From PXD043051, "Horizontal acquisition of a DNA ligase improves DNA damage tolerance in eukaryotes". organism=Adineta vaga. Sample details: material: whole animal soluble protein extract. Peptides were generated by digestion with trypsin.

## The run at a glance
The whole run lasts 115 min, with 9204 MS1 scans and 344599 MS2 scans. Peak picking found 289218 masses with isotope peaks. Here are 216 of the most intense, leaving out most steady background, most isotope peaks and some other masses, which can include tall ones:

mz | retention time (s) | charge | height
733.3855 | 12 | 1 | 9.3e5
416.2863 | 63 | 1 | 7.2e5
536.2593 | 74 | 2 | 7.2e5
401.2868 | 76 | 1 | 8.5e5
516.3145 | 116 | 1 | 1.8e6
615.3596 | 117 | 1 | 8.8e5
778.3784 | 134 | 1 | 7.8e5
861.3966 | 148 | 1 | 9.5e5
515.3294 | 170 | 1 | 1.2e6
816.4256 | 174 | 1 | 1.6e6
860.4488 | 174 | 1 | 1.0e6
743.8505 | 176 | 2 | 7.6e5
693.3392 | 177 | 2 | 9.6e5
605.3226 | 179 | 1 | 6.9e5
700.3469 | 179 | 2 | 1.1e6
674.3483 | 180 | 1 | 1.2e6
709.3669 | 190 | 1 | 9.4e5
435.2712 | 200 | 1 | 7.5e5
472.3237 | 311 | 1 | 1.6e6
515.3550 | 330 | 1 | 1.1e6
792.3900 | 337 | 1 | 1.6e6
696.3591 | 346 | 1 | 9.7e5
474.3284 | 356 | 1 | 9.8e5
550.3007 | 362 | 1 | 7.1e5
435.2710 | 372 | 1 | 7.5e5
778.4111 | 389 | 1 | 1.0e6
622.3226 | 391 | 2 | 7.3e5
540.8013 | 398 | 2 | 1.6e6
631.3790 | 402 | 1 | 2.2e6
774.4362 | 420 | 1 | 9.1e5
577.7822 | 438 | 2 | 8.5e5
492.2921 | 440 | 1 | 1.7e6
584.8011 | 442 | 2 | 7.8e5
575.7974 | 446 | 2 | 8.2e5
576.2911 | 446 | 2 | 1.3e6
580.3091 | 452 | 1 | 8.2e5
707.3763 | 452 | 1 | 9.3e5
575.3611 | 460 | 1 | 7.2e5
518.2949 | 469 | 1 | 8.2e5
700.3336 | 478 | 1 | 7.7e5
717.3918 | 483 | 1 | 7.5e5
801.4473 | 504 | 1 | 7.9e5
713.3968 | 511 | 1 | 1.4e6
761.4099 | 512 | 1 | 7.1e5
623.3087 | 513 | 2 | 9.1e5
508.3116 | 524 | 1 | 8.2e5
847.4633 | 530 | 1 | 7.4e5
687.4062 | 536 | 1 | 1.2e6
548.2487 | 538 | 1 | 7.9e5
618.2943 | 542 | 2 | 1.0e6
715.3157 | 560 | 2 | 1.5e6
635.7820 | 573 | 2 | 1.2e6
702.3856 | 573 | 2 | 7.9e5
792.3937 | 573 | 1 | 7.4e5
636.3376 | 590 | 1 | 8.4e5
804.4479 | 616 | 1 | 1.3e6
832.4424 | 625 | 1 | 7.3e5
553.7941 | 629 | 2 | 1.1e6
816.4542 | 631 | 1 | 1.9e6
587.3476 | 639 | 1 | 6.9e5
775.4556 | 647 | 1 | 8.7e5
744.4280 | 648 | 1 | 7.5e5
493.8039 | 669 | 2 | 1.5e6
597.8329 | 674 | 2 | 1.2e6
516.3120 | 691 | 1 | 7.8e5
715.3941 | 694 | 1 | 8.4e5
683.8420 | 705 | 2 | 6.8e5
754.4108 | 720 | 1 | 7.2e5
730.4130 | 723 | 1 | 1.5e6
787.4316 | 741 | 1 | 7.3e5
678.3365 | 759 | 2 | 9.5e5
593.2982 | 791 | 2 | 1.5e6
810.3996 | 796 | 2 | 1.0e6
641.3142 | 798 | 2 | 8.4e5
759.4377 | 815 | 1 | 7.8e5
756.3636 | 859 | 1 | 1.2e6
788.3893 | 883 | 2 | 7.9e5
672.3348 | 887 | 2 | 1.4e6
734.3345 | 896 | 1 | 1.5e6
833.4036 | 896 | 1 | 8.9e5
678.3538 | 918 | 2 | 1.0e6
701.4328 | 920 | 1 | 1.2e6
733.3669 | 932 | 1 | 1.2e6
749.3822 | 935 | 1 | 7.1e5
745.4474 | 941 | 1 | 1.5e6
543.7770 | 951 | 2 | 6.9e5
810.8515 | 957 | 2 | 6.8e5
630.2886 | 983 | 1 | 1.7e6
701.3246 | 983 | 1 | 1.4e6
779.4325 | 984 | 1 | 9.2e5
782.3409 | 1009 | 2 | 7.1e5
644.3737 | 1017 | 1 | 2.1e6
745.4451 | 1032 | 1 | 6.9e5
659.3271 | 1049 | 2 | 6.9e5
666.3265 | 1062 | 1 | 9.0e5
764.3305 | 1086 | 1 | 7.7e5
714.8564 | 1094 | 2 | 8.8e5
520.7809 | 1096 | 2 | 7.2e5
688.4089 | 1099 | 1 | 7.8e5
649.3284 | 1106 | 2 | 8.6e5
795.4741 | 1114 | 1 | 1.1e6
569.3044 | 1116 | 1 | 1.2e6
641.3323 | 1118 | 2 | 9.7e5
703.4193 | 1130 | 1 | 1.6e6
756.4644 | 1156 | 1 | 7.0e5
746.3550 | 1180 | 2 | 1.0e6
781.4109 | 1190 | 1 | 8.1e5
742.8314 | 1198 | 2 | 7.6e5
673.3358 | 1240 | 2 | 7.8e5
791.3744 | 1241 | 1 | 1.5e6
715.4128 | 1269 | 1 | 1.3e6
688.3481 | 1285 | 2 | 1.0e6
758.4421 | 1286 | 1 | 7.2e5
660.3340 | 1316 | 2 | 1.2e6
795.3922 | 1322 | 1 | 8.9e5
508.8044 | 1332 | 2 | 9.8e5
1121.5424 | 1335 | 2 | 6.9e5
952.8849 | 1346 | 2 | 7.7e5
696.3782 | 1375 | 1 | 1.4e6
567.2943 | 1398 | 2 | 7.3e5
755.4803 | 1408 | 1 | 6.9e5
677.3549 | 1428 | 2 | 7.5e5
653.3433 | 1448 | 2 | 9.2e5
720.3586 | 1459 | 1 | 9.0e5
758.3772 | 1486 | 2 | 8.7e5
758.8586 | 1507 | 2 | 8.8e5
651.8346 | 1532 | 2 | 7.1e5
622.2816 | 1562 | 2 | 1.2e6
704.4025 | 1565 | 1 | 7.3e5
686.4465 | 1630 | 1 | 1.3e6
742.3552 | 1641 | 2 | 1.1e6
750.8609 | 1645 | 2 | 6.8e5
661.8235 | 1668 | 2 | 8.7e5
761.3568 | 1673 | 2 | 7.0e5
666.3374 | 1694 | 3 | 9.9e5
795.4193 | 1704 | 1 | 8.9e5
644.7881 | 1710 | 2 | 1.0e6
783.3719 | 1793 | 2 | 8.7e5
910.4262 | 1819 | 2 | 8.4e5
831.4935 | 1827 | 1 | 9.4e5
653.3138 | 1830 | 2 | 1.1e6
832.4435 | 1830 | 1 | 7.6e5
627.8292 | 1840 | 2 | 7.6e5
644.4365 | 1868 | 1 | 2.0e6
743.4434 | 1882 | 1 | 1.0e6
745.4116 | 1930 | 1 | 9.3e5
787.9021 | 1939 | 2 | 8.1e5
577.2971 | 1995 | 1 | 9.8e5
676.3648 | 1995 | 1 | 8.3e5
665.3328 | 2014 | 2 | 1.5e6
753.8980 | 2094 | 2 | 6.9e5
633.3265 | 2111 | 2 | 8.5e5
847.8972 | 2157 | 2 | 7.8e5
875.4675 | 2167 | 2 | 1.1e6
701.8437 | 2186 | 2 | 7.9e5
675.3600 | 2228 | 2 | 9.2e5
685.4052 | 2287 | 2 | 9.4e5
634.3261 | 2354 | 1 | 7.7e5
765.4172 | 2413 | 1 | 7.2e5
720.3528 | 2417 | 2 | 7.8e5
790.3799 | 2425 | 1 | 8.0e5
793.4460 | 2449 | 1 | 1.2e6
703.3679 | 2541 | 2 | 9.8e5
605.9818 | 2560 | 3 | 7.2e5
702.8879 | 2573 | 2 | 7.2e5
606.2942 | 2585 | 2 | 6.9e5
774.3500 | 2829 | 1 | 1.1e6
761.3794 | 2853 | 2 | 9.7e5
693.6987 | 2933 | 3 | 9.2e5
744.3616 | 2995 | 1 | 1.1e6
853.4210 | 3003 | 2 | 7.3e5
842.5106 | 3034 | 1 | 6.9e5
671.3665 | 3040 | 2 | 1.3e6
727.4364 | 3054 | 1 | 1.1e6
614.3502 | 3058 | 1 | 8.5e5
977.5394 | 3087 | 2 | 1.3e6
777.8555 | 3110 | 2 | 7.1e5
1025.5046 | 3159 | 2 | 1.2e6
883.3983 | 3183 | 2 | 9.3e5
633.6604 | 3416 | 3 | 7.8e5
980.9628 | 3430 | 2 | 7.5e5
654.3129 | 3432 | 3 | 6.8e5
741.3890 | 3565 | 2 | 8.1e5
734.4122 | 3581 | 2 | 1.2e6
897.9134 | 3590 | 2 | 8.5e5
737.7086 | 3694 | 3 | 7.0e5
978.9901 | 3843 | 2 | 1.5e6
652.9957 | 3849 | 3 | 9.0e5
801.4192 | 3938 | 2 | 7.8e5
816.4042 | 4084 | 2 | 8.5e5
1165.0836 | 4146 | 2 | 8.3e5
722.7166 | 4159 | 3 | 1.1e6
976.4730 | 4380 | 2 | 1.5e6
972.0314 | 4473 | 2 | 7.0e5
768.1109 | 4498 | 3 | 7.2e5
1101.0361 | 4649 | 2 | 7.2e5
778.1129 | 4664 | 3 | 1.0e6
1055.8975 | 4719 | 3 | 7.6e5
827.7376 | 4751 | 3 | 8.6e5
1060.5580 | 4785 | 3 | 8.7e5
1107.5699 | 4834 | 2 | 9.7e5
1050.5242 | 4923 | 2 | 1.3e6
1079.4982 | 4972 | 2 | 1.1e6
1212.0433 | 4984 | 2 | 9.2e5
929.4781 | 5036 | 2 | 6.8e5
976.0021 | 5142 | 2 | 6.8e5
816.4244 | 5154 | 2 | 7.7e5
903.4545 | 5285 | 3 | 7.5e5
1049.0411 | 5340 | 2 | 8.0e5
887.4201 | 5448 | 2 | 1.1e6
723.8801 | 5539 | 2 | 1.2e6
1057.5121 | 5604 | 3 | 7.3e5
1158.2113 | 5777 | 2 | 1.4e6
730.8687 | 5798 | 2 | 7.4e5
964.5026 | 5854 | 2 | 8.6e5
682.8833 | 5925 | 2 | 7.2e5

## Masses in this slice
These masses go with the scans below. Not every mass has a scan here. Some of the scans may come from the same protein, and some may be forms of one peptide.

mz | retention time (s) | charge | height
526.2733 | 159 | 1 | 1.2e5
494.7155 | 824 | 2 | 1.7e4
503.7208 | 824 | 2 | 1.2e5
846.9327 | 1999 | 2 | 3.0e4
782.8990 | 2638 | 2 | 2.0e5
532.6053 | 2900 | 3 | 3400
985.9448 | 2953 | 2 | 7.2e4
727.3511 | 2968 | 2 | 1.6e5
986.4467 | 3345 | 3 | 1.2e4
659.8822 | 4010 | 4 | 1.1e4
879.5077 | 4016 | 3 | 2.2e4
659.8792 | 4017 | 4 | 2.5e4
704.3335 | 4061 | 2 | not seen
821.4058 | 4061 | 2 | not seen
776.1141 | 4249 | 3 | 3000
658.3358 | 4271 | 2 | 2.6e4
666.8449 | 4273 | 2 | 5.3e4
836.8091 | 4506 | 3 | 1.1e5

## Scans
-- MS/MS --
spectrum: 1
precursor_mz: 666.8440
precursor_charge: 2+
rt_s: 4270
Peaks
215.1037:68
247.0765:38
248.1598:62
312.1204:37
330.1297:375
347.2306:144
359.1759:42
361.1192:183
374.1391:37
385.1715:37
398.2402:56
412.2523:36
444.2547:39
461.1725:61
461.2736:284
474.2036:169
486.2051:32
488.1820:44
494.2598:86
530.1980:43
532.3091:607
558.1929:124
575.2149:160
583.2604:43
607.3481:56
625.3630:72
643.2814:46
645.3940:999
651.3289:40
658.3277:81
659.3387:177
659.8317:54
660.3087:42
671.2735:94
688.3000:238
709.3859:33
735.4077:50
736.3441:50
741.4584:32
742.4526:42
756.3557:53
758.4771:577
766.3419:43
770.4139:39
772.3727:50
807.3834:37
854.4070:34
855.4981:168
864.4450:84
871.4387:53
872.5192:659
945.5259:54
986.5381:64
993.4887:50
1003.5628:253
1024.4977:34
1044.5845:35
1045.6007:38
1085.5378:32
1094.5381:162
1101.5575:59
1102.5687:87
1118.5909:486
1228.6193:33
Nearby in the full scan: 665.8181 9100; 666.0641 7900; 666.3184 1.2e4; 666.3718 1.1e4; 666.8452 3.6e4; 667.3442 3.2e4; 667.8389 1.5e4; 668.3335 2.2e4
Peak assignments: 248.16 (y2 +TK), 347.23 (y3 +V), 461.27 (y4 +N), 532.31 (y5 +A), 645.39 (y6 +L), 758.48 (y7 +L), 872.52 (y8 +N), 1003.56 (y9 +M), 1118.59 (y10 +D), 215.10 (b2 +DV), 330.13 (b3 +D), 461.17 (b4 +M), 575.21 (b5 +N), 688.30 (b6 +L), 1085.54 (b10), 741.46 (y7-17), 855.50 (y8-17), 986.54 (y9-17), 1101.56 (y10-17), 312.12 (b3-18), 558.19 (b5-17), 671.27 (b6-17), 854.41 (b8-18), 660.31 (a6), 658.33 (p-17^2+), 247.08 (internal DM), 359.18 (internal MNL), 361.12 (internal DMN), 398.24 (internal LANV), 474.20 (internal DMNL)
Match: DVDMNLLANVTK
Certainty: very high

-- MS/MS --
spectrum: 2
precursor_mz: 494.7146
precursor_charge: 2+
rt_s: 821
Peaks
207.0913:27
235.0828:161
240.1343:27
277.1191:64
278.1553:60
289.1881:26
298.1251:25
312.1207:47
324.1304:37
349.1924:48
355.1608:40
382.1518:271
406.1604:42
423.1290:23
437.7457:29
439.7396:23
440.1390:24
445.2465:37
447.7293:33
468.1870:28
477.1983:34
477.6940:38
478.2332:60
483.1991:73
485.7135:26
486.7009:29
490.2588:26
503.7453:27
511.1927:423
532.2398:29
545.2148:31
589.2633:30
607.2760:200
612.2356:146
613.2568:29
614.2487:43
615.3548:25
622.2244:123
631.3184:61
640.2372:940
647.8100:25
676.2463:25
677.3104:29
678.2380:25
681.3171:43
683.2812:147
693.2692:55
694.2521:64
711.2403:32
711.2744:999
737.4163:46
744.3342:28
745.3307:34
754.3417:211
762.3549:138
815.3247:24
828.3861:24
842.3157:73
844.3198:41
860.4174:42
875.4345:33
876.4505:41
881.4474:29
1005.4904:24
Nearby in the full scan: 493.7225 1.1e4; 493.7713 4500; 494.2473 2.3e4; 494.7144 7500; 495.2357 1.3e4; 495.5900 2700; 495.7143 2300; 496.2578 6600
Peak assignments: 278.16 (y2 +MK), 349.19 (y3 +A), 478.23 (y4 +E), 607.28 (y5 +E), 754.34 (y6 +F), 235.08 (b2 +D(-h2o)H), 382.15 (b3 +F), 511.19 (b4 +E), 640.24 (b5 +E), 711.27 (b6 +A), 842.32 (b7 +M), 589.26 (y5-18), 622.22 (b5-18), 693.27 (b6-18), 483.20 (a4), 683.28 (a6), 485.71 (p-18^2+), 277.12 (internal FE), 406.16 (internal FEE), 477.20 (internal FEEA)
Match: D(-h2o)HFEEAMK
Certainty: high

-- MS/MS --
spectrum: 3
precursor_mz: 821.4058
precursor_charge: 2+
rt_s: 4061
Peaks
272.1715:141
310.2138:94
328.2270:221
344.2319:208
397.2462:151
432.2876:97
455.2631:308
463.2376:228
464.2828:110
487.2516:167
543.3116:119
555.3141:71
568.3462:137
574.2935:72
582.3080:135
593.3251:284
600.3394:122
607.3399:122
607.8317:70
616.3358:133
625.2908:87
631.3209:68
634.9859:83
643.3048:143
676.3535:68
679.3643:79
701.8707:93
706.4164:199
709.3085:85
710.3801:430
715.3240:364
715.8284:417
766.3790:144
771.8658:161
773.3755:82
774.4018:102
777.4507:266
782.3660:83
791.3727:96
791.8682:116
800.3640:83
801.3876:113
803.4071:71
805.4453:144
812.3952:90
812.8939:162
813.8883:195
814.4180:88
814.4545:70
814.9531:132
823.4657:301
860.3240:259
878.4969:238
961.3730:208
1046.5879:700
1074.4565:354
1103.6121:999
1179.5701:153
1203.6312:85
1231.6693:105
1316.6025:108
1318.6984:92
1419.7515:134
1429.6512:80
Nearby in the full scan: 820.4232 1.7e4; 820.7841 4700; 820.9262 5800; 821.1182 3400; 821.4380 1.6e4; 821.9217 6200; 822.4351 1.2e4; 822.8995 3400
Peak assignments: 463.24 (y5), 709.31 (y7 +MD), 860.32 (y8 +E(na)), 961.37 (y9 +T), 1074.46 (y10 +L), 1429.65 (y13 +NQI), 715.32 (y13^2+), 771.87 (y14^2+ +I), 455.26 (b4), 568.35 (b5 +I), 1179.57 (b10), 812.40 (p-18^2+), 812.89 (p-17^2+), 715.83 (y13^2+ 13C)
Match: VINQILTEMDGMGAK with a sodium ion in place of a proton (+21.982 Da); the site is not settled
Certainty: high

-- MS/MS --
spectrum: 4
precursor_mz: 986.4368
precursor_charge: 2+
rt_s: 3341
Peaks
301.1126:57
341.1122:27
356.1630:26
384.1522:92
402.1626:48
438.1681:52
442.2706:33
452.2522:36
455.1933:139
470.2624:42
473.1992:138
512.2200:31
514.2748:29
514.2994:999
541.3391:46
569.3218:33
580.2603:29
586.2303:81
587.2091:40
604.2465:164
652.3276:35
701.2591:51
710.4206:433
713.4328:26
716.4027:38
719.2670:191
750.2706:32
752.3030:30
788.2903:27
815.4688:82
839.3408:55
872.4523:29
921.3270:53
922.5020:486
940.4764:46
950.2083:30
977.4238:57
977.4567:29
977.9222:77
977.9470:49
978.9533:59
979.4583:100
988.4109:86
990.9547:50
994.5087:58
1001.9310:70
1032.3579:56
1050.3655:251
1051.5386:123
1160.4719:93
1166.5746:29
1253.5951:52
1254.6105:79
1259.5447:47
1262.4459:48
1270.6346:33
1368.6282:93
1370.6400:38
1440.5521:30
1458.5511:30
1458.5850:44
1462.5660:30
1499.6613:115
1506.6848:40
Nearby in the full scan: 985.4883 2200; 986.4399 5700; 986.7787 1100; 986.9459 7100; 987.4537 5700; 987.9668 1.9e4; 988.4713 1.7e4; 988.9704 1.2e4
Peak assignments: 514.30 (y4), 710.42 (y6 +PV), 922.50 (y8 +PD), 1051.54 (y9 +E), 1166.57 (y10 +D), 1253.60 (y11 +S), 1368.63 (y12 +D), 1499.66 (y13 +M), 301.11 (b3 +N(deam)GQ), 402.16 (b4 +T), 473.20 (b5 +A), 604.25 (b6 +M), 719.27 (b7 +D), 921.33 (b9 +SD), 1050.37 (b10 +E), 1262.45 (b12 +PD), 1458.59 (b14 +PV), 384.15 (b4-18), 455.19 (b5-18), 586.23 (b6-18), 587.21 (b6-17), 701.26 (b7-18), 788.29 (b8-18), 1032.36 (b10-18), 1440.55 (b14-18), 977.42 (p-18^2+), 977.92 (p-17^2+)
Match: N(deam)GQTAMDSDEPDPVPEIR
Certainty: very high

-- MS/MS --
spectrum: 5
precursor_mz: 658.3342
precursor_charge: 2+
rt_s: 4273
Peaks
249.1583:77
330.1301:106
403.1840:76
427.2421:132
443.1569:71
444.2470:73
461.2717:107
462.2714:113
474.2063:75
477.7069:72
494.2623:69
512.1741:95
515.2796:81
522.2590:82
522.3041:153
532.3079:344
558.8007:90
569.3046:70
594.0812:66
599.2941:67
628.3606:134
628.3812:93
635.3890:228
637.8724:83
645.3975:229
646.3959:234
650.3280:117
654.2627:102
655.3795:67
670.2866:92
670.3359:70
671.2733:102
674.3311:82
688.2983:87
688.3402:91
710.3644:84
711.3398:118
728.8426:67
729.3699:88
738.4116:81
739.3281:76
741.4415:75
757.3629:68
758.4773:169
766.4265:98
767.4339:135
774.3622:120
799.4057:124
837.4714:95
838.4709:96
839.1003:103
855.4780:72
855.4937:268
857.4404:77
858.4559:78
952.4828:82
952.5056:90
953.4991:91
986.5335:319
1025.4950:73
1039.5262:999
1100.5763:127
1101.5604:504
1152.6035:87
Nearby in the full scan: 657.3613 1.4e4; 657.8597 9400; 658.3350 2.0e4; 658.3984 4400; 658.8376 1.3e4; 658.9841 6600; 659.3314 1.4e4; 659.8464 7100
Relative to scan 1, the neutral mass is about 17.02 Da lighter. Recurring here: scan 1's b3, y4, y5, y6 and y7. Shifted by that mass: that scan's b6 to 671.27, y8 to 855.49, y9 to 986.53, y10 to 1101.56.
Peak assignments: 461.27 (y4), 532.31 (y5 +A), 645.40 (y6 +L), 758.48 (y7 +L), 855.49 (y8 +N(-nh3)), 986.53 (y9 +M), 1101.56 (y10 +D), 330.13 (b3 +DVD), 671.27 (b6 +MN(-nh3)L), 444.25 (y4-17), 515.28 (y5-17), 628.36 (y6-17), 838.47 (y8-17), 443.16 (b4-18)
Match: DVDMN(-nh3)LLANVTK
Certainty: low
Could also be: DVDMNLLAN(-nh3)VTK [very low]

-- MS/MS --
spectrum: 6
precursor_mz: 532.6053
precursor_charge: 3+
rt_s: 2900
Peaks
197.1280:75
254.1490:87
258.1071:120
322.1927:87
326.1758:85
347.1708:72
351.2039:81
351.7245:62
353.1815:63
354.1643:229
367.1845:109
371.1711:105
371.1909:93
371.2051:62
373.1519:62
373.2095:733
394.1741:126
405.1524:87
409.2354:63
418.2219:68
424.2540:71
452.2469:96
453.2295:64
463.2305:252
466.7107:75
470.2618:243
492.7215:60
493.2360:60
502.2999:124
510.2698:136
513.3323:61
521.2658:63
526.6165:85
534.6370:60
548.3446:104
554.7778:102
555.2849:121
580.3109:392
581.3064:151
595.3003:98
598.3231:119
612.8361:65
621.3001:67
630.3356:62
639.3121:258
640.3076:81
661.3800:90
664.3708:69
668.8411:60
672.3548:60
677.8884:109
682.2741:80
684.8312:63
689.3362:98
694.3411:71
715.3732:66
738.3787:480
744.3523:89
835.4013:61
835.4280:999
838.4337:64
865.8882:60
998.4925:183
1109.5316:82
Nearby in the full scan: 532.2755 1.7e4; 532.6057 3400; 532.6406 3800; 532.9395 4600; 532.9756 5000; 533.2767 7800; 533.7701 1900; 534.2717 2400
Peak assignments: 373.21 (y3 +PEK), 510.27 (y4 +H), 639.31 (y5 +E), 738.38 (y6 +V), 835.43 (y7 +P), 418.22 (y7^2+), 998.49 (y8 +Y), 258.11 (b2 +QE), 371.19 (b3 +L), 470.26 (b4 +V), 598.32 (b5 +Q), 493.24 (y4-17), 621.30 (y5-18), 1109.53 (y9-17), 554.78 (y9-18^2+), 353.18 (b3-18), 354.16 (b3-17), 452.25 (b4-18), 453.23 (b4-17), 580.31 (b5-18), 744.35 (b6-17), 197.13 (internal PV), 463.23 (internal PVEH)
Match: QELVQYPVEHPEK
Certainty: very high

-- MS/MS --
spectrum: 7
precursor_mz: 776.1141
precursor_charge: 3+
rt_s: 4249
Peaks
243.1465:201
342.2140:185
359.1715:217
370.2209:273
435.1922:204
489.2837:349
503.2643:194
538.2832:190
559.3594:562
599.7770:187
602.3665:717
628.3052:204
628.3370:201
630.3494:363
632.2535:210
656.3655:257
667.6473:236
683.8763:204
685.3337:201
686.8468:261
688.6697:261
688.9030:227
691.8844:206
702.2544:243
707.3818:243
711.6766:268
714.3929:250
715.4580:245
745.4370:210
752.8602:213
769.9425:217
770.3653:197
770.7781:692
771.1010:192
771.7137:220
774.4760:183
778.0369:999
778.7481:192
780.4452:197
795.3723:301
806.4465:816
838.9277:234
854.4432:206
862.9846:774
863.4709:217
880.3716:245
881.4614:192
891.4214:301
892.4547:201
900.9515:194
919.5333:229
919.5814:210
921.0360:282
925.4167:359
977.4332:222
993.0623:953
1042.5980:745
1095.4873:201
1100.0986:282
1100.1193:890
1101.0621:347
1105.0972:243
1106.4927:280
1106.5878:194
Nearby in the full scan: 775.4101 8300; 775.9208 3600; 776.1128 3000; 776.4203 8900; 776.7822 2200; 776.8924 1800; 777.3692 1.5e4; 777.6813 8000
Peak assignments: 559.36 (y5), 691.88 (y12^2+), 806.45 (y15^2+ +GAT), 862.98 (y16^2+ +I), 919.53 (y17^2+ +I), 993.06 (y18^2+ +F), 1042.60 (y19^2+ +V), 243.15 (b2 +KN), 342.21 (b3 +V), 489.28 (b4 +F), 602.37 (b5 +I), 715.46 (b6 +I), 656.37 (y6-18)
Match: KNVFIIGATNRPDIIDSAILR
Certainty: low
Could also be: KNVFIIGATNRPDILDSAILR [low]

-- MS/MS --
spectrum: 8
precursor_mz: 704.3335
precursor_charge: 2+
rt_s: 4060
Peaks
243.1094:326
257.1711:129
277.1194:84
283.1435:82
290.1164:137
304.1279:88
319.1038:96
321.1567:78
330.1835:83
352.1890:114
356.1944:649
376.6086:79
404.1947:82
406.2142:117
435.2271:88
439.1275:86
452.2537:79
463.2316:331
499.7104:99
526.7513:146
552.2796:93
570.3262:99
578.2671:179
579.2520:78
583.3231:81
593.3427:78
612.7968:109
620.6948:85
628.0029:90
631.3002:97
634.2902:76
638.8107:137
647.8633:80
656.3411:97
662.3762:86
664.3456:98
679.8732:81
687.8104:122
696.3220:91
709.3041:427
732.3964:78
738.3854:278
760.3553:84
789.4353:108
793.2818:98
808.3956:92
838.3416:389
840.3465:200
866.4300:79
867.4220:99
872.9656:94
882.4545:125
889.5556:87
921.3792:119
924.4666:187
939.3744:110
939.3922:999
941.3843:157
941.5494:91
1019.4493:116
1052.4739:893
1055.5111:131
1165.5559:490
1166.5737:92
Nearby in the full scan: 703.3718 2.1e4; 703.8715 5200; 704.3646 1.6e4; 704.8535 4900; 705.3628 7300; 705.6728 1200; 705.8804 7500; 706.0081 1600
Peak assignments: 406.21 (y4), 463.23 (y5 +G), 578.27 (y6 +D), 709.30 (y7 +M), 838.34 (y8 +E), 939.39 (y9 +T), 1052.47 (y10 +L), 526.75 (y10^2+), 1165.56 (y11 +I), 243.11 (b2 +NQ), 356.19 (b3 +I), 570.33 (b5 +LT), 921.38 (y9-18), 638.81 (y12-17^2+), 452.25 (b4-17)
Match: NQILTEMDGMGAK
Certainty: very high

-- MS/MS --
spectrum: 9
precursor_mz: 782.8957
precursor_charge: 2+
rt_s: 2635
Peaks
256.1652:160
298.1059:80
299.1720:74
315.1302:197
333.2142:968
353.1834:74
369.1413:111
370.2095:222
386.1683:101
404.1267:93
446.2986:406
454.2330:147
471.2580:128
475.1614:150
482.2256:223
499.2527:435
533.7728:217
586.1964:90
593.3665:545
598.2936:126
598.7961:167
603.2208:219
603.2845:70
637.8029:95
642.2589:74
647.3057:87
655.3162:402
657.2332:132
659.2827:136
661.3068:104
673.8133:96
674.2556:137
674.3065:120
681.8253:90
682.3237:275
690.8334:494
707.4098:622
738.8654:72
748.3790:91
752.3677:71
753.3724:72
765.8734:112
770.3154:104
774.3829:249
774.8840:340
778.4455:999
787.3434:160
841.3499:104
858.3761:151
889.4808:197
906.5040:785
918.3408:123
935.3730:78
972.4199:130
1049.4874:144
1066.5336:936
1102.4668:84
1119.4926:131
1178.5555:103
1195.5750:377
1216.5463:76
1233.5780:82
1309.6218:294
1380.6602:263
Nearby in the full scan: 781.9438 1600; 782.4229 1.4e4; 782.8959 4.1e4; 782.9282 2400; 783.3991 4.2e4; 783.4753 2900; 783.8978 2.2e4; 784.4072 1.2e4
Peak assignments: 333.21 (y3 +SVK), 446.30 (y4 +I), 593.37 (y5 +F), 707.41 (y6 +N), 778.45 (y7 +A), 906.50 (y8 +Q), 1066.53 (y9 +C(cam)), 533.77 (y9^2+), 1195.58 (y10 +E), 598.29 (y10^2+), 1309.62 (y11 +N), 655.32 (y11^2+), 1380.66 (y12 +A), 690.83 (y12^2+), 256.17 (b3 +AIA), 370.21 (b4 +N), 499.25 (b5 +E), 659.28 (b6 +C(cam)), 787.34 (b7 +Q), 858.38 (b8 +A), 972.42 (b9 +N), 1119.49 (b10 +F), 889.48 (y8-17), 1178.56 (y10-17), 681.83 (y12-18^2+), 682.32 (y12-17^2+), 738.87 (y13-17^2+), 353.18 (b4-17), 482.23 (b5-17), 642.26 (b6-17), 770.32 (b7-17), 841.35 (b8-17), 1102.47 (b10-17), 471.26 (a5), 774.38 (p-17^2+), 299.17 (internal IAN), 315.13 (internal ANE), 404.13 (internal NEC(cam)), 475.16 (internal ANEC(cam)), 598.80 (y10^2+ 13C), 774.88 (p-17^2+ 13C)
Match: AIANEC(cam)QANFISVK
Certainty: very high

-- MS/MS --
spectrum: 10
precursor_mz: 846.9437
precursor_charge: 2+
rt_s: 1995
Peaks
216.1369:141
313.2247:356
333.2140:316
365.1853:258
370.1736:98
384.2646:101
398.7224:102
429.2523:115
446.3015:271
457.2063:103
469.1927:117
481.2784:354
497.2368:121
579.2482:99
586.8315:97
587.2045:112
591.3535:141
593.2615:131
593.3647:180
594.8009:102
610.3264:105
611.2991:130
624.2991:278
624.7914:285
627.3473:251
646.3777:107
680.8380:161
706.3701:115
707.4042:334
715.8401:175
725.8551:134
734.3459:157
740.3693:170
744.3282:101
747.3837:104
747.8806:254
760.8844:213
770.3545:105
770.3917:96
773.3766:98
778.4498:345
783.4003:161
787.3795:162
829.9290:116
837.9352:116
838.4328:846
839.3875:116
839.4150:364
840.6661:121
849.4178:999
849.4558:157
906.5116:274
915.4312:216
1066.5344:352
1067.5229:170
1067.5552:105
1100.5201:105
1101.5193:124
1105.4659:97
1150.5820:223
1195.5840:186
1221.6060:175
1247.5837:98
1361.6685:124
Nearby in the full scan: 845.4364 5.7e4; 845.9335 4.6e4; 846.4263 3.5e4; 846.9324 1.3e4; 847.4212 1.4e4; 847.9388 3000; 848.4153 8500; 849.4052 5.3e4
Relative to scan 9, the neutral mass is about 128.10 Da heavier. Shared peaks include scan 9's y3, y4, y5, y6, y7, y8, y9 and y10. Moved by the same mass: scan 9's b3 to 384.26 (b4 here), b5 to 627.35 (b6 here), b6 to 787.38 (b7 here), b7 to 915.43 (b8 here), b9 to 1100.52 (b10 here).
Peak assignments: 333.21 (y3 +SVK), 446.30 (y4 +I), 593.36 (y5 +F), 707.40 (y6 +N), 778.45 (y7 +A), 906.51 (y8 +Q), 1066.53 (y9 +C(cam)), 1195.58 (y10 +E), 747.38 (y13^2+ +IAN), 313.22 (b3 +KAI), 384.26 (b4 +A), 627.35 (b6 +NE), 787.38 (b7 +C(cam)), 915.43 (b8 +Q), 1100.52 (b10 +AN), 1247.58 (b11 +F), 624.30 (b11^2+), 680.84 (b12^2+ +I), 481.28 (b5-17), 610.33 (b6-17), 770.35 (b7-17), 715.84 (b13-17^2+), 837.94 (p-18^2+), 838.43 (p-17^2+), 1101.52 (b10 13C)
Match: KAIANEC(cam)QANFISVK
Certainty: very high

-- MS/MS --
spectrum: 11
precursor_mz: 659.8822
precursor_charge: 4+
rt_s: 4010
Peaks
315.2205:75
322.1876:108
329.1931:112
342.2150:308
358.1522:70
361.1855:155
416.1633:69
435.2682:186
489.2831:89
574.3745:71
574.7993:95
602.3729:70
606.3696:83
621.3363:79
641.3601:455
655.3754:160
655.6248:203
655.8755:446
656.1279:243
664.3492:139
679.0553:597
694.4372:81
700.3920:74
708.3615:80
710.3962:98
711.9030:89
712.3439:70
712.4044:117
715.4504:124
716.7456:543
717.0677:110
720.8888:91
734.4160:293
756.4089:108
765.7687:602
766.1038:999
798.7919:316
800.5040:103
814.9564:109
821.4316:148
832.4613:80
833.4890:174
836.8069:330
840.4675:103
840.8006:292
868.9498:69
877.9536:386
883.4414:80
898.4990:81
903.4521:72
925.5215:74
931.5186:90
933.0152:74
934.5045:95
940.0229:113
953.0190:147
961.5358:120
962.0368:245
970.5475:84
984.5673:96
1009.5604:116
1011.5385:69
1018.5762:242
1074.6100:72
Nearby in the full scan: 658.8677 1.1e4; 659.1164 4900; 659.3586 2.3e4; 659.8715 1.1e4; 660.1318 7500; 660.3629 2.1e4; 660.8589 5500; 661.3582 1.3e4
Peak assignments: 329.19 (y3 +PGR), 435.27 (y8^2+), 984.57 (y9 +D), 711.90 (y13^2+), 933.02 (y17^2+), 961.54 (y18^2+ +G), 641.36 (y18^3+), 679.06 (y19^3+ +I), 1074.61 (y20^2+ +I), 716.75 (y20^3+), 765.77 (y21^3+ +F), 798.79 (y22^3+ +V), 836.81 (y23^3+ +N), 342.22 (b3 +KNV), 489.28 (b4 +F), 602.37 (b5 +I), 715.45 (b6 +I), 694.44 (y6-17), 953.02 (y18-17^2+), 1009.56 (y19-17^2+), 1011.54 (b19-17^2+), 574.37 (a5), 655.38 (p-18^4+), 655.62 (p-17^4+), 361.19 (internal NVF), 655.88 (p-17^4+ 13C), 656.13 (p-17^4+ 13C2), 712.40 (y13^2+ 13C), 766.10 (y21^3+ 13C), 962.04 (y18^2+ 13C)
Match: KNVFIIGATNRPDIIDSAILRPGR
Certainty: low
Could also be: KNVFIIGATNRPDILDSAILRPGR [low]

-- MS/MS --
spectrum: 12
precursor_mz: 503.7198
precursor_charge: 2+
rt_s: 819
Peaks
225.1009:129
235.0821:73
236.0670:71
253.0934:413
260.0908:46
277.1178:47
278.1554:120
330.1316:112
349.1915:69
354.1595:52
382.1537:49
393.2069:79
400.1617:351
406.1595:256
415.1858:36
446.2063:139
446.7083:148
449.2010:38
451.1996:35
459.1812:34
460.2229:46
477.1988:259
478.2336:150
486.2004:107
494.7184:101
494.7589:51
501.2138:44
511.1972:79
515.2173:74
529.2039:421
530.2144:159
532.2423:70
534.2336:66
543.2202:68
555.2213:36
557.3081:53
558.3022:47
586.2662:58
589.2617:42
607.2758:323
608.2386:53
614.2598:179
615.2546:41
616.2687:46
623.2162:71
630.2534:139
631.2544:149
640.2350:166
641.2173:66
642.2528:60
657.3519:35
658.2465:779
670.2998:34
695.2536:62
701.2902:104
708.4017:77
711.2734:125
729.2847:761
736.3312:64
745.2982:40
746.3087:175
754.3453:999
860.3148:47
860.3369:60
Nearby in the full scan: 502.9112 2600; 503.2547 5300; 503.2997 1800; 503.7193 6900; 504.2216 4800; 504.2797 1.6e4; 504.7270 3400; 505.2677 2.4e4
Compared with scan 2, the neutral mass is about 18.01 Da heavier. Recurring here: scan 2's y2, y3, y4, y5 and y6. Shifted by that mass: scan 2's b2 to 253.09, b3 to 400.16, b4 to 529.20, b5 to 658.25, b6 to 729.28.
Peak assignments: 278.16 (y2 +MK), 349.19 (y3 +A), 478.23 (y4 +E), 607.28 (y5 +E), 754.35 (y6 +F), 446.21 (y7^2+ +H), 253.09 (b2 +DH), 400.16 (b3 +F), 529.20 (b4 +E), 658.25 (b5 +E), 729.28 (b6 +A), 460.22 (y4-18), 589.26 (y5-18), 736.33 (y6-18), 235.08 (b2-18), 382.15 (b3-18), 511.20 (b4-18), 640.24 (b5-18), 711.27 (b6-18), 225.10 (a2), 630.25 (a5), 701.29 (a6), 494.72 (p-18^2+), 277.12 (internal FE), 330.13 (internal EEA), 406.16 (internal FEE), 477.20 (internal FEEA), 543.22 (internal HFEE), 446.71 (y7^2+ 13C)
Match: DHFEEAMK
Certainty: very high

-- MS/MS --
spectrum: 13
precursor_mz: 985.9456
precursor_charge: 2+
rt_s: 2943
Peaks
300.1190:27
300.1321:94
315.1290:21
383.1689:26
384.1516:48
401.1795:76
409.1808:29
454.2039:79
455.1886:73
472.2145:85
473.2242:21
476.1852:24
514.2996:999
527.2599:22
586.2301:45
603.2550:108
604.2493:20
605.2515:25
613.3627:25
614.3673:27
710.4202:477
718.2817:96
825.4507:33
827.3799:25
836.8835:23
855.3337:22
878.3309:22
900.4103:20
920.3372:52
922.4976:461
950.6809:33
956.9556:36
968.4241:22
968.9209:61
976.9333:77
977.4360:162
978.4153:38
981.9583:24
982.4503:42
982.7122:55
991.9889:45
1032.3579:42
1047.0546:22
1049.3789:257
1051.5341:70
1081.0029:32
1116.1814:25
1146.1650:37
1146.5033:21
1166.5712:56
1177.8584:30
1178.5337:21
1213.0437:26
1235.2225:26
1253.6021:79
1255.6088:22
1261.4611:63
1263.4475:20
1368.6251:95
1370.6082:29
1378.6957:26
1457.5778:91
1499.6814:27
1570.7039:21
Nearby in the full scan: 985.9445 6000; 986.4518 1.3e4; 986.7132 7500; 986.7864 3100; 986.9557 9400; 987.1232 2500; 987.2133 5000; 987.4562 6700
Against scan 4, this peptide measures about 0.98 Da lighter. The peaks in common include that scan's y4, y6, y8, y9, y10, y11, y12 and y13. Moved by the same mass: that scan's b3 to 300.13, b4 to 401.18, b5 to 472.21, b6 to 603.26, b7 to 718.28.
Peak assignments: 514.30 (y4), 613.36 (y5 +V), 710.42 (y6 +P), 825.45 (y7 +D), 922.50 (y8 +P), 1051.53 (y9 +E), 1166.57 (y10 +D), 1253.60 (y11 +S), 1368.63 (y12 +D), 1499.68 (y13 +M), 1570.70 (y14 +A), 900.41 (y16^2+ +QT), 300.13 (b3 +NGQ), 401.18 (b4 +T), 472.21 (b5 +A), 603.26 (b6 +M), 718.28 (b7 +D), 920.34 (b9 +SD), 1049.38 (b10 +E), 1261.46 (b12 +PD), 1457.58 (b14 +PV), 827.38 (y15-18^2+), 383.17 (b4-18), 384.15 (b4-17), 454.20 (b5-18), 455.19 (b5-17), 586.23 (b6-17), 1032.36 (b10-17), 976.93 (p-18^2+), 977.44 (p-17^2+)
Match: NGQTAMDSDEPDPVPEIR
Certainty: very high

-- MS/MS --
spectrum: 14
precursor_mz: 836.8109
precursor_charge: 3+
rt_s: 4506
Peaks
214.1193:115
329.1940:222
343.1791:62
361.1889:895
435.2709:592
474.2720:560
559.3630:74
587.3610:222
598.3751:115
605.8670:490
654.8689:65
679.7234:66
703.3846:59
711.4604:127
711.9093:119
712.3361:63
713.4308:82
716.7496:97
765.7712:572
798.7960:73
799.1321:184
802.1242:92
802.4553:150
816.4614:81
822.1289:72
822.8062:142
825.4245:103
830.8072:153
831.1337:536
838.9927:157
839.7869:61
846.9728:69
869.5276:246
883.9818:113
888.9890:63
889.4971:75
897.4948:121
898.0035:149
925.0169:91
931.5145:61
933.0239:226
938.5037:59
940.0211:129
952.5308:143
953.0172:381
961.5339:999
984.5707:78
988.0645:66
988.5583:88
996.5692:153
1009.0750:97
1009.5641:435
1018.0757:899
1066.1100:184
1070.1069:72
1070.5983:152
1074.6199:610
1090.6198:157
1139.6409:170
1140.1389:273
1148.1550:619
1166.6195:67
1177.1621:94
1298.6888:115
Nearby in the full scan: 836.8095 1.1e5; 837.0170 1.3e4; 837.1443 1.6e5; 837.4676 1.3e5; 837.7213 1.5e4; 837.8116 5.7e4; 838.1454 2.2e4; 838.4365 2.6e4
Peak assignments: 329.19 (y3 +PGR), 598.38 (y5 +LR), 711.46 (y6 +I), 869.53 (y8 +SA), 435.27 (y8^2+), 984.57 (y9 +D), 605.87 (y11^2+ +II), 711.91 (y13^2+ +PD), 846.97 (y15^2+ +NR), 897.49 (y16^2+ +T), 933.02 (y17^2+ +A), 961.53 (y18^2+ +G), 1018.08 (y19^2+ +I), 1074.62 (y20^2+ +I), 716.75 (y20^3+), 1148.16 (y21^2+ +F), 765.77 (y21^3+), 798.80 (y22^3+ +V), 214.12 (b2 +NV), 361.19 (b3 +F), 474.27 (b4 +I), 587.36 (b5 +I), 816.46 (b8 +GAT), 1298.69 (b12), 1090.62 (b20^2+), 654.87 (y12-17^2+), 888.99 (y16-17^2+), 952.53 (y18-18^2+), 953.02 (y18-17^2+), 1009.08 (y19-18^2+), 1009.56 (y19-17^2+), 1066.11 (y20-17^2+), 1139.64 (y21-17^2+), 343.18 (b3-18), 1166.62 (b11-17), 559.36 (a5), 830.81 (p-18^3+), 831.13 (p-17^3+), 799.13 (y22^3+ 13C), 889.50 (y16-17^2+ 13C), 898.00 (y16^2+ 13C), 1140.14 (y21-17^2+ 13C)
Match: NVFIIGATNRPDIIDSAILRPGR
Certainty: low
Could also be: NVFIIGATNRPDILDSAILRPGR [low]

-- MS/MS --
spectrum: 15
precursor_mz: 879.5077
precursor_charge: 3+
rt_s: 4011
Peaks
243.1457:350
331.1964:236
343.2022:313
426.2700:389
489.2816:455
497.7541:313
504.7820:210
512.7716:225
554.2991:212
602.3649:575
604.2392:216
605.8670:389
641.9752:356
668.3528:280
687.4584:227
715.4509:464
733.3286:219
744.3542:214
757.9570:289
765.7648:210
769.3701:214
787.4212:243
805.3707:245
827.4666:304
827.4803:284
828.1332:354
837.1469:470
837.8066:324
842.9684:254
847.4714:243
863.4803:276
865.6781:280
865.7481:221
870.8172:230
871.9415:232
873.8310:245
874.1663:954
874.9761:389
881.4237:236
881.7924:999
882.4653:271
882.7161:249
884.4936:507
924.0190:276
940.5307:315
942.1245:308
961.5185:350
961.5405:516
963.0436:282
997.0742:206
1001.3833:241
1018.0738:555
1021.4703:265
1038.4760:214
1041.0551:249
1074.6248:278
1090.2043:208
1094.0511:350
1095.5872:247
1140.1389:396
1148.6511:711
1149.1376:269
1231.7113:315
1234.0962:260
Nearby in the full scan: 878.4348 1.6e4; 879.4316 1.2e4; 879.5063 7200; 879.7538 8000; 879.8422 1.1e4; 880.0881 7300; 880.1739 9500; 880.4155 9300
Peak assignments: 605.87 (y11^2+), 961.54 (y18^2+), 1018.07 (y19^2+ +I), 1074.62 (y20^2+ +I), 243.15 (b2 +KN), 489.28 (b4 +VF), 602.36 (b5 +I), 715.45 (b6 +I), 884.49 (b16^2+), 1231.71 (b23^2+), 426.27 (y8-18^2+), 924.02 (y17-18^2+), 687.46 (a6), 873.83 (p-17^3+)
Match: KNVFIIGATNRPDIIDSAILRPGR
Certainty: low
Could also be: KNVFIIGATNRPDILDSAILRPGR [low]

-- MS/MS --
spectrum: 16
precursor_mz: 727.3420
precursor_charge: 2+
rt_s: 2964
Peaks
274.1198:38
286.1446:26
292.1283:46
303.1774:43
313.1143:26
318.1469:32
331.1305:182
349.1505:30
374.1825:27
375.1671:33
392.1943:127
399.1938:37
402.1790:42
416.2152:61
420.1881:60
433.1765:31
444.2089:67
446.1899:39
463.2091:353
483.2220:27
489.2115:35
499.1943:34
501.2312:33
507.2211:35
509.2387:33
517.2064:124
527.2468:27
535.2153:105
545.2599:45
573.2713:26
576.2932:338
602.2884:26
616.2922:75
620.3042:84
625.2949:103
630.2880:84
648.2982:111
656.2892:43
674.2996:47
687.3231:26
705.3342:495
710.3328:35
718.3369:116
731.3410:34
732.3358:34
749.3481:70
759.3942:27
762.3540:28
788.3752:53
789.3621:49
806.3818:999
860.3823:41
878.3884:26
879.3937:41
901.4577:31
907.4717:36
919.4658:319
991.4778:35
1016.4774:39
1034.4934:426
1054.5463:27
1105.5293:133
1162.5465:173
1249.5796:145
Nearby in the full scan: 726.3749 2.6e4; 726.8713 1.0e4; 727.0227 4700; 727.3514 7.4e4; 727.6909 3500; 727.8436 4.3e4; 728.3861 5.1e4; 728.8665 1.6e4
Peak assignments: 303.18 (y2 +QR), 463.21 (y3 +C(cam)), 576.29 (y4 +I), 705.33 (y5 +E), 806.38 (y6 +T), 919.47 (y7 +L), 1034.49 (y8 +D), 1105.53 (y9 +A), 1162.55 (y10 +G), 1249.58 (y11 +S), 625.29 (y11^2+), 292.13 (b3 +GFS), 349.15 (b4 +G), 420.19 (b5 +A), 535.22 (b6 +D), 648.30 (b7 +L), 749.35 (b8 +T), 878.39 (b9 +E), 991.48 (b10 +I), 687.32 (y5-18), 788.38 (y6-18), 789.36 (y6-17), 901.46 (y7-18), 1016.48 (y8-18), 509.24 (y8-17^2+), 573.27 (y10-17^2+), 616.29 (y11-18^2+), 274.12 (b3-18), 402.18 (b5-18), 517.21 (b6-18), 630.29 (b7-18), 731.34 (b8-18), 860.38 (b9-18), 392.19 (a5), 507.22 (a6), 620.30 (a7), 718.34 (p-18^2+)
Match: GFSGADLTEIC(cam)QR
Certainty: very high

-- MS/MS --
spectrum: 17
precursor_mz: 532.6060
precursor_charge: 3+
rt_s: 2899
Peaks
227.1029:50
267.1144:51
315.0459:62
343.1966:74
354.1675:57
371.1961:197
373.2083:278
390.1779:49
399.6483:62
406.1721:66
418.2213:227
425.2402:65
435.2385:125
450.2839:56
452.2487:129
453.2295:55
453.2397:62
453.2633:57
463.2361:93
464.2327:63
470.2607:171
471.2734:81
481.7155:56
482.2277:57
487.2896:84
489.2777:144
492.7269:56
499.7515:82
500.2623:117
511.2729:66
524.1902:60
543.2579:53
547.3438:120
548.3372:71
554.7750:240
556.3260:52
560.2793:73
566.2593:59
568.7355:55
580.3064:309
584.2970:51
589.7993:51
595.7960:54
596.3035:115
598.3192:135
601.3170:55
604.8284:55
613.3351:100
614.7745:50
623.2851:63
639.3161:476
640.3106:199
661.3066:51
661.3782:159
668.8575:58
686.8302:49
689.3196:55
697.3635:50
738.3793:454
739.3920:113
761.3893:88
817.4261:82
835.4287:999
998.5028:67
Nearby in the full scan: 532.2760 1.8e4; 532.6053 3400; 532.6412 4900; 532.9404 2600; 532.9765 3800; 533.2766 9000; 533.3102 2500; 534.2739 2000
Same precursor as scan 6 and at about the same time. The peaks in common include scan 6's b4, b5, y3, y5, y6, y7, y7^2+ and y8.
Peak assignments: 373.21 (y3 +PEK), 639.32 (y5 +EH), 738.38 (y6 +V), 835.43 (y7 +P), 418.22 (y7^2+), 998.50 (y8 +Y), 499.75 (y8^2+), 371.20 (b3 +QEL), 470.26 (b4 +V), 598.32 (b5 +Q), 761.39 (b6 +Y), 817.43 (y7-18), 554.78 (y9-18^2+), 354.17 (b3-17), 452.25 (b4-18), 453.23 (b4-17), 580.31 (b5-18), 343.20 (a3), 227.10 (internal PE), 560.28 (internal PVEHP)
Match: QELVQYPVEHPEK
Certainty: very high

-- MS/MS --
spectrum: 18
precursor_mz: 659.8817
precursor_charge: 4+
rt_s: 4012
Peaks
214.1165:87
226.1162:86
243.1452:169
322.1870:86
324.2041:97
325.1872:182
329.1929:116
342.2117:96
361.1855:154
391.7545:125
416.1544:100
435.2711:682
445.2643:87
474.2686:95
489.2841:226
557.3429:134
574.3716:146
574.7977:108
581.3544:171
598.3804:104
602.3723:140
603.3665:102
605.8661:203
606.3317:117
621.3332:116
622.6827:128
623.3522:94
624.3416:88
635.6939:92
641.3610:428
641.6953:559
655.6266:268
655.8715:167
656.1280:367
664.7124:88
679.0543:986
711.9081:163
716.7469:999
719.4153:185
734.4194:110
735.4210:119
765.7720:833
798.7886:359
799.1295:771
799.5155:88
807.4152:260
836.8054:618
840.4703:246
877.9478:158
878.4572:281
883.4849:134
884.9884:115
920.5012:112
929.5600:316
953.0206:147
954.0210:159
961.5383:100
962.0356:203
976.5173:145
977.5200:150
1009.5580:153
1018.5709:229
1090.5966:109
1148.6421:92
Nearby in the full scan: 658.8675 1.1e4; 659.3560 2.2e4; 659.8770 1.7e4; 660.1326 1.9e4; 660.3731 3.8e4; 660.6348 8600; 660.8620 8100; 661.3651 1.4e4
Peak assignments: 329.19 (y3 +PGR), 598.38 (y5 +LR), 391.75 (y7^2+ +AI), 435.27 (y8^2+ +S), 605.87 (y11^2+ +IID), 711.91 (y13^2+ +PD), 961.54 (y18^2+), 641.36 (y18^3+), 679.05 (y19^3+ +I), 716.75 (y20^3+ +I), 765.77 (y21^3+ +F), 798.79 (y22^3+ +V), 836.81 (y23^3+ +N), 243.15 (b2 +KN), 342.21 (b3 +V), 489.28 (b4 +F), 602.37 (b5 +I), 581.35 (y5-17), 953.02 (y18-17^2+), 1009.56 (y19-17^2+), 226.12 (b2-17), 324.20 (b3-18), 325.19 (b3-17), 574.37 (a5), 655.63 (p-17^4+), 361.19 (internal NVF), 641.70 (y18^3+ 13C), 655.87 (p-17^4+ 13C), 656.13 (p-17^4+ 13C2), 799.13 (y22^3+ 13C), 962.04 (y18^2+ 13C)
Match: KNVFIIGATNRPDIIDSAILRPGR
Certainty: low
Could also be: KNVFIIGATNRPDILDSAILRPGR [low]

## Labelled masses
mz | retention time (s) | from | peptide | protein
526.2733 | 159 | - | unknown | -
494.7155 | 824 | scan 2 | D(-h2o)HFEEAMK | vesicle-fusing ATPase (A0A814WHL4)
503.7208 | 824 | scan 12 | DHFEEAMK | vesicle-fusing ATPase (A0A814WHL4)
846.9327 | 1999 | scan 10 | KAIANEC(cam)QANFISVK | vesicle-fusing ATPase (A0A814WHL4)
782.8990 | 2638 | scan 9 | AIANEC(cam)QANFISVK | vesicle-fusing ATPase (A0A814WHL4)
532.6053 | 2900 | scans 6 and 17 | QELVQYPVEHPEK | vesicle-fusing ATPase (A0A814WHL4)
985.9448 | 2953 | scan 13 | NGQTAMDSDEPDPVPEIR | vesicle-fusing ATPase (A0A814WHL4)
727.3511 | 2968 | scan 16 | GFSGADLTEIC(cam)QR | vesicle-fusing ATPase (A0A814WHL4)
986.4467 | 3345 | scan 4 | N(deam)GQTAMDSDEPDPVPEIR | vesicle-fusing ATPase (A0A814WHL4)
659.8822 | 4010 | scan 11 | KNVFIIGATNRPDIIDSAILRPGR (I or L uncertain) | vesicle-fusing ATPase (A0A814WHL4)
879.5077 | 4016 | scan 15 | KNVFIIGATNRPDIIDSAILRPGR (I or L uncertain) | vesicle-fusing ATPase (A0A814WHL4)
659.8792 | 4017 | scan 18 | KNVFIIGATNRPDIIDSAILRPGR (I or L uncertain) | vesicle-fusing ATPase (A0A814WHL4)
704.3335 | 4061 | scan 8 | NQILTEMDGMGAK | vesicle-fusing ATPase (A0A814WHL4)
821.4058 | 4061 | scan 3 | VINQILTEMDGMGAK with a sodium ion in place of a proton (+21.982 Da) (unlocalised) | vesicle-fusing ATPase (A0A814WHL4)
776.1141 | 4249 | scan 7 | KNVFIIGATNRPDIIDSAILR (I or L uncertain) | vesicle-fusing ATPase (A0A814WHL4)
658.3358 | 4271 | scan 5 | DVDMN(-nh3)LLANVTK (uncertain) | vesicle-fusing ATPase (A0A814WHL4), if the peptide is right
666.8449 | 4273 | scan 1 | DVDMNLLANVTK | vesicle-fusing ATPase (A0A814WHL4)
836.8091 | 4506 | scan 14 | NVFIIGATNRPDIIDSAILRPGR (I or L uncertain) | vesicle-fusing ATPase (A0A814WHL4)

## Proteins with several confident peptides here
- Scans 1, 2, 3, 4, 6, 7, 8, 9, 10, 11, 12, 13, 14, 15, 16, 17 and 18: 12 peptides of vesicle-fusing ATPase (EDS130_LOCUS25539, A0A814WHL4, Adineta ricciae). These scans cover residues 491-503, 530-544, 601-639, 670-694, 717-734 and 736-743 of its 808 residues. Scan 5 may belong here too.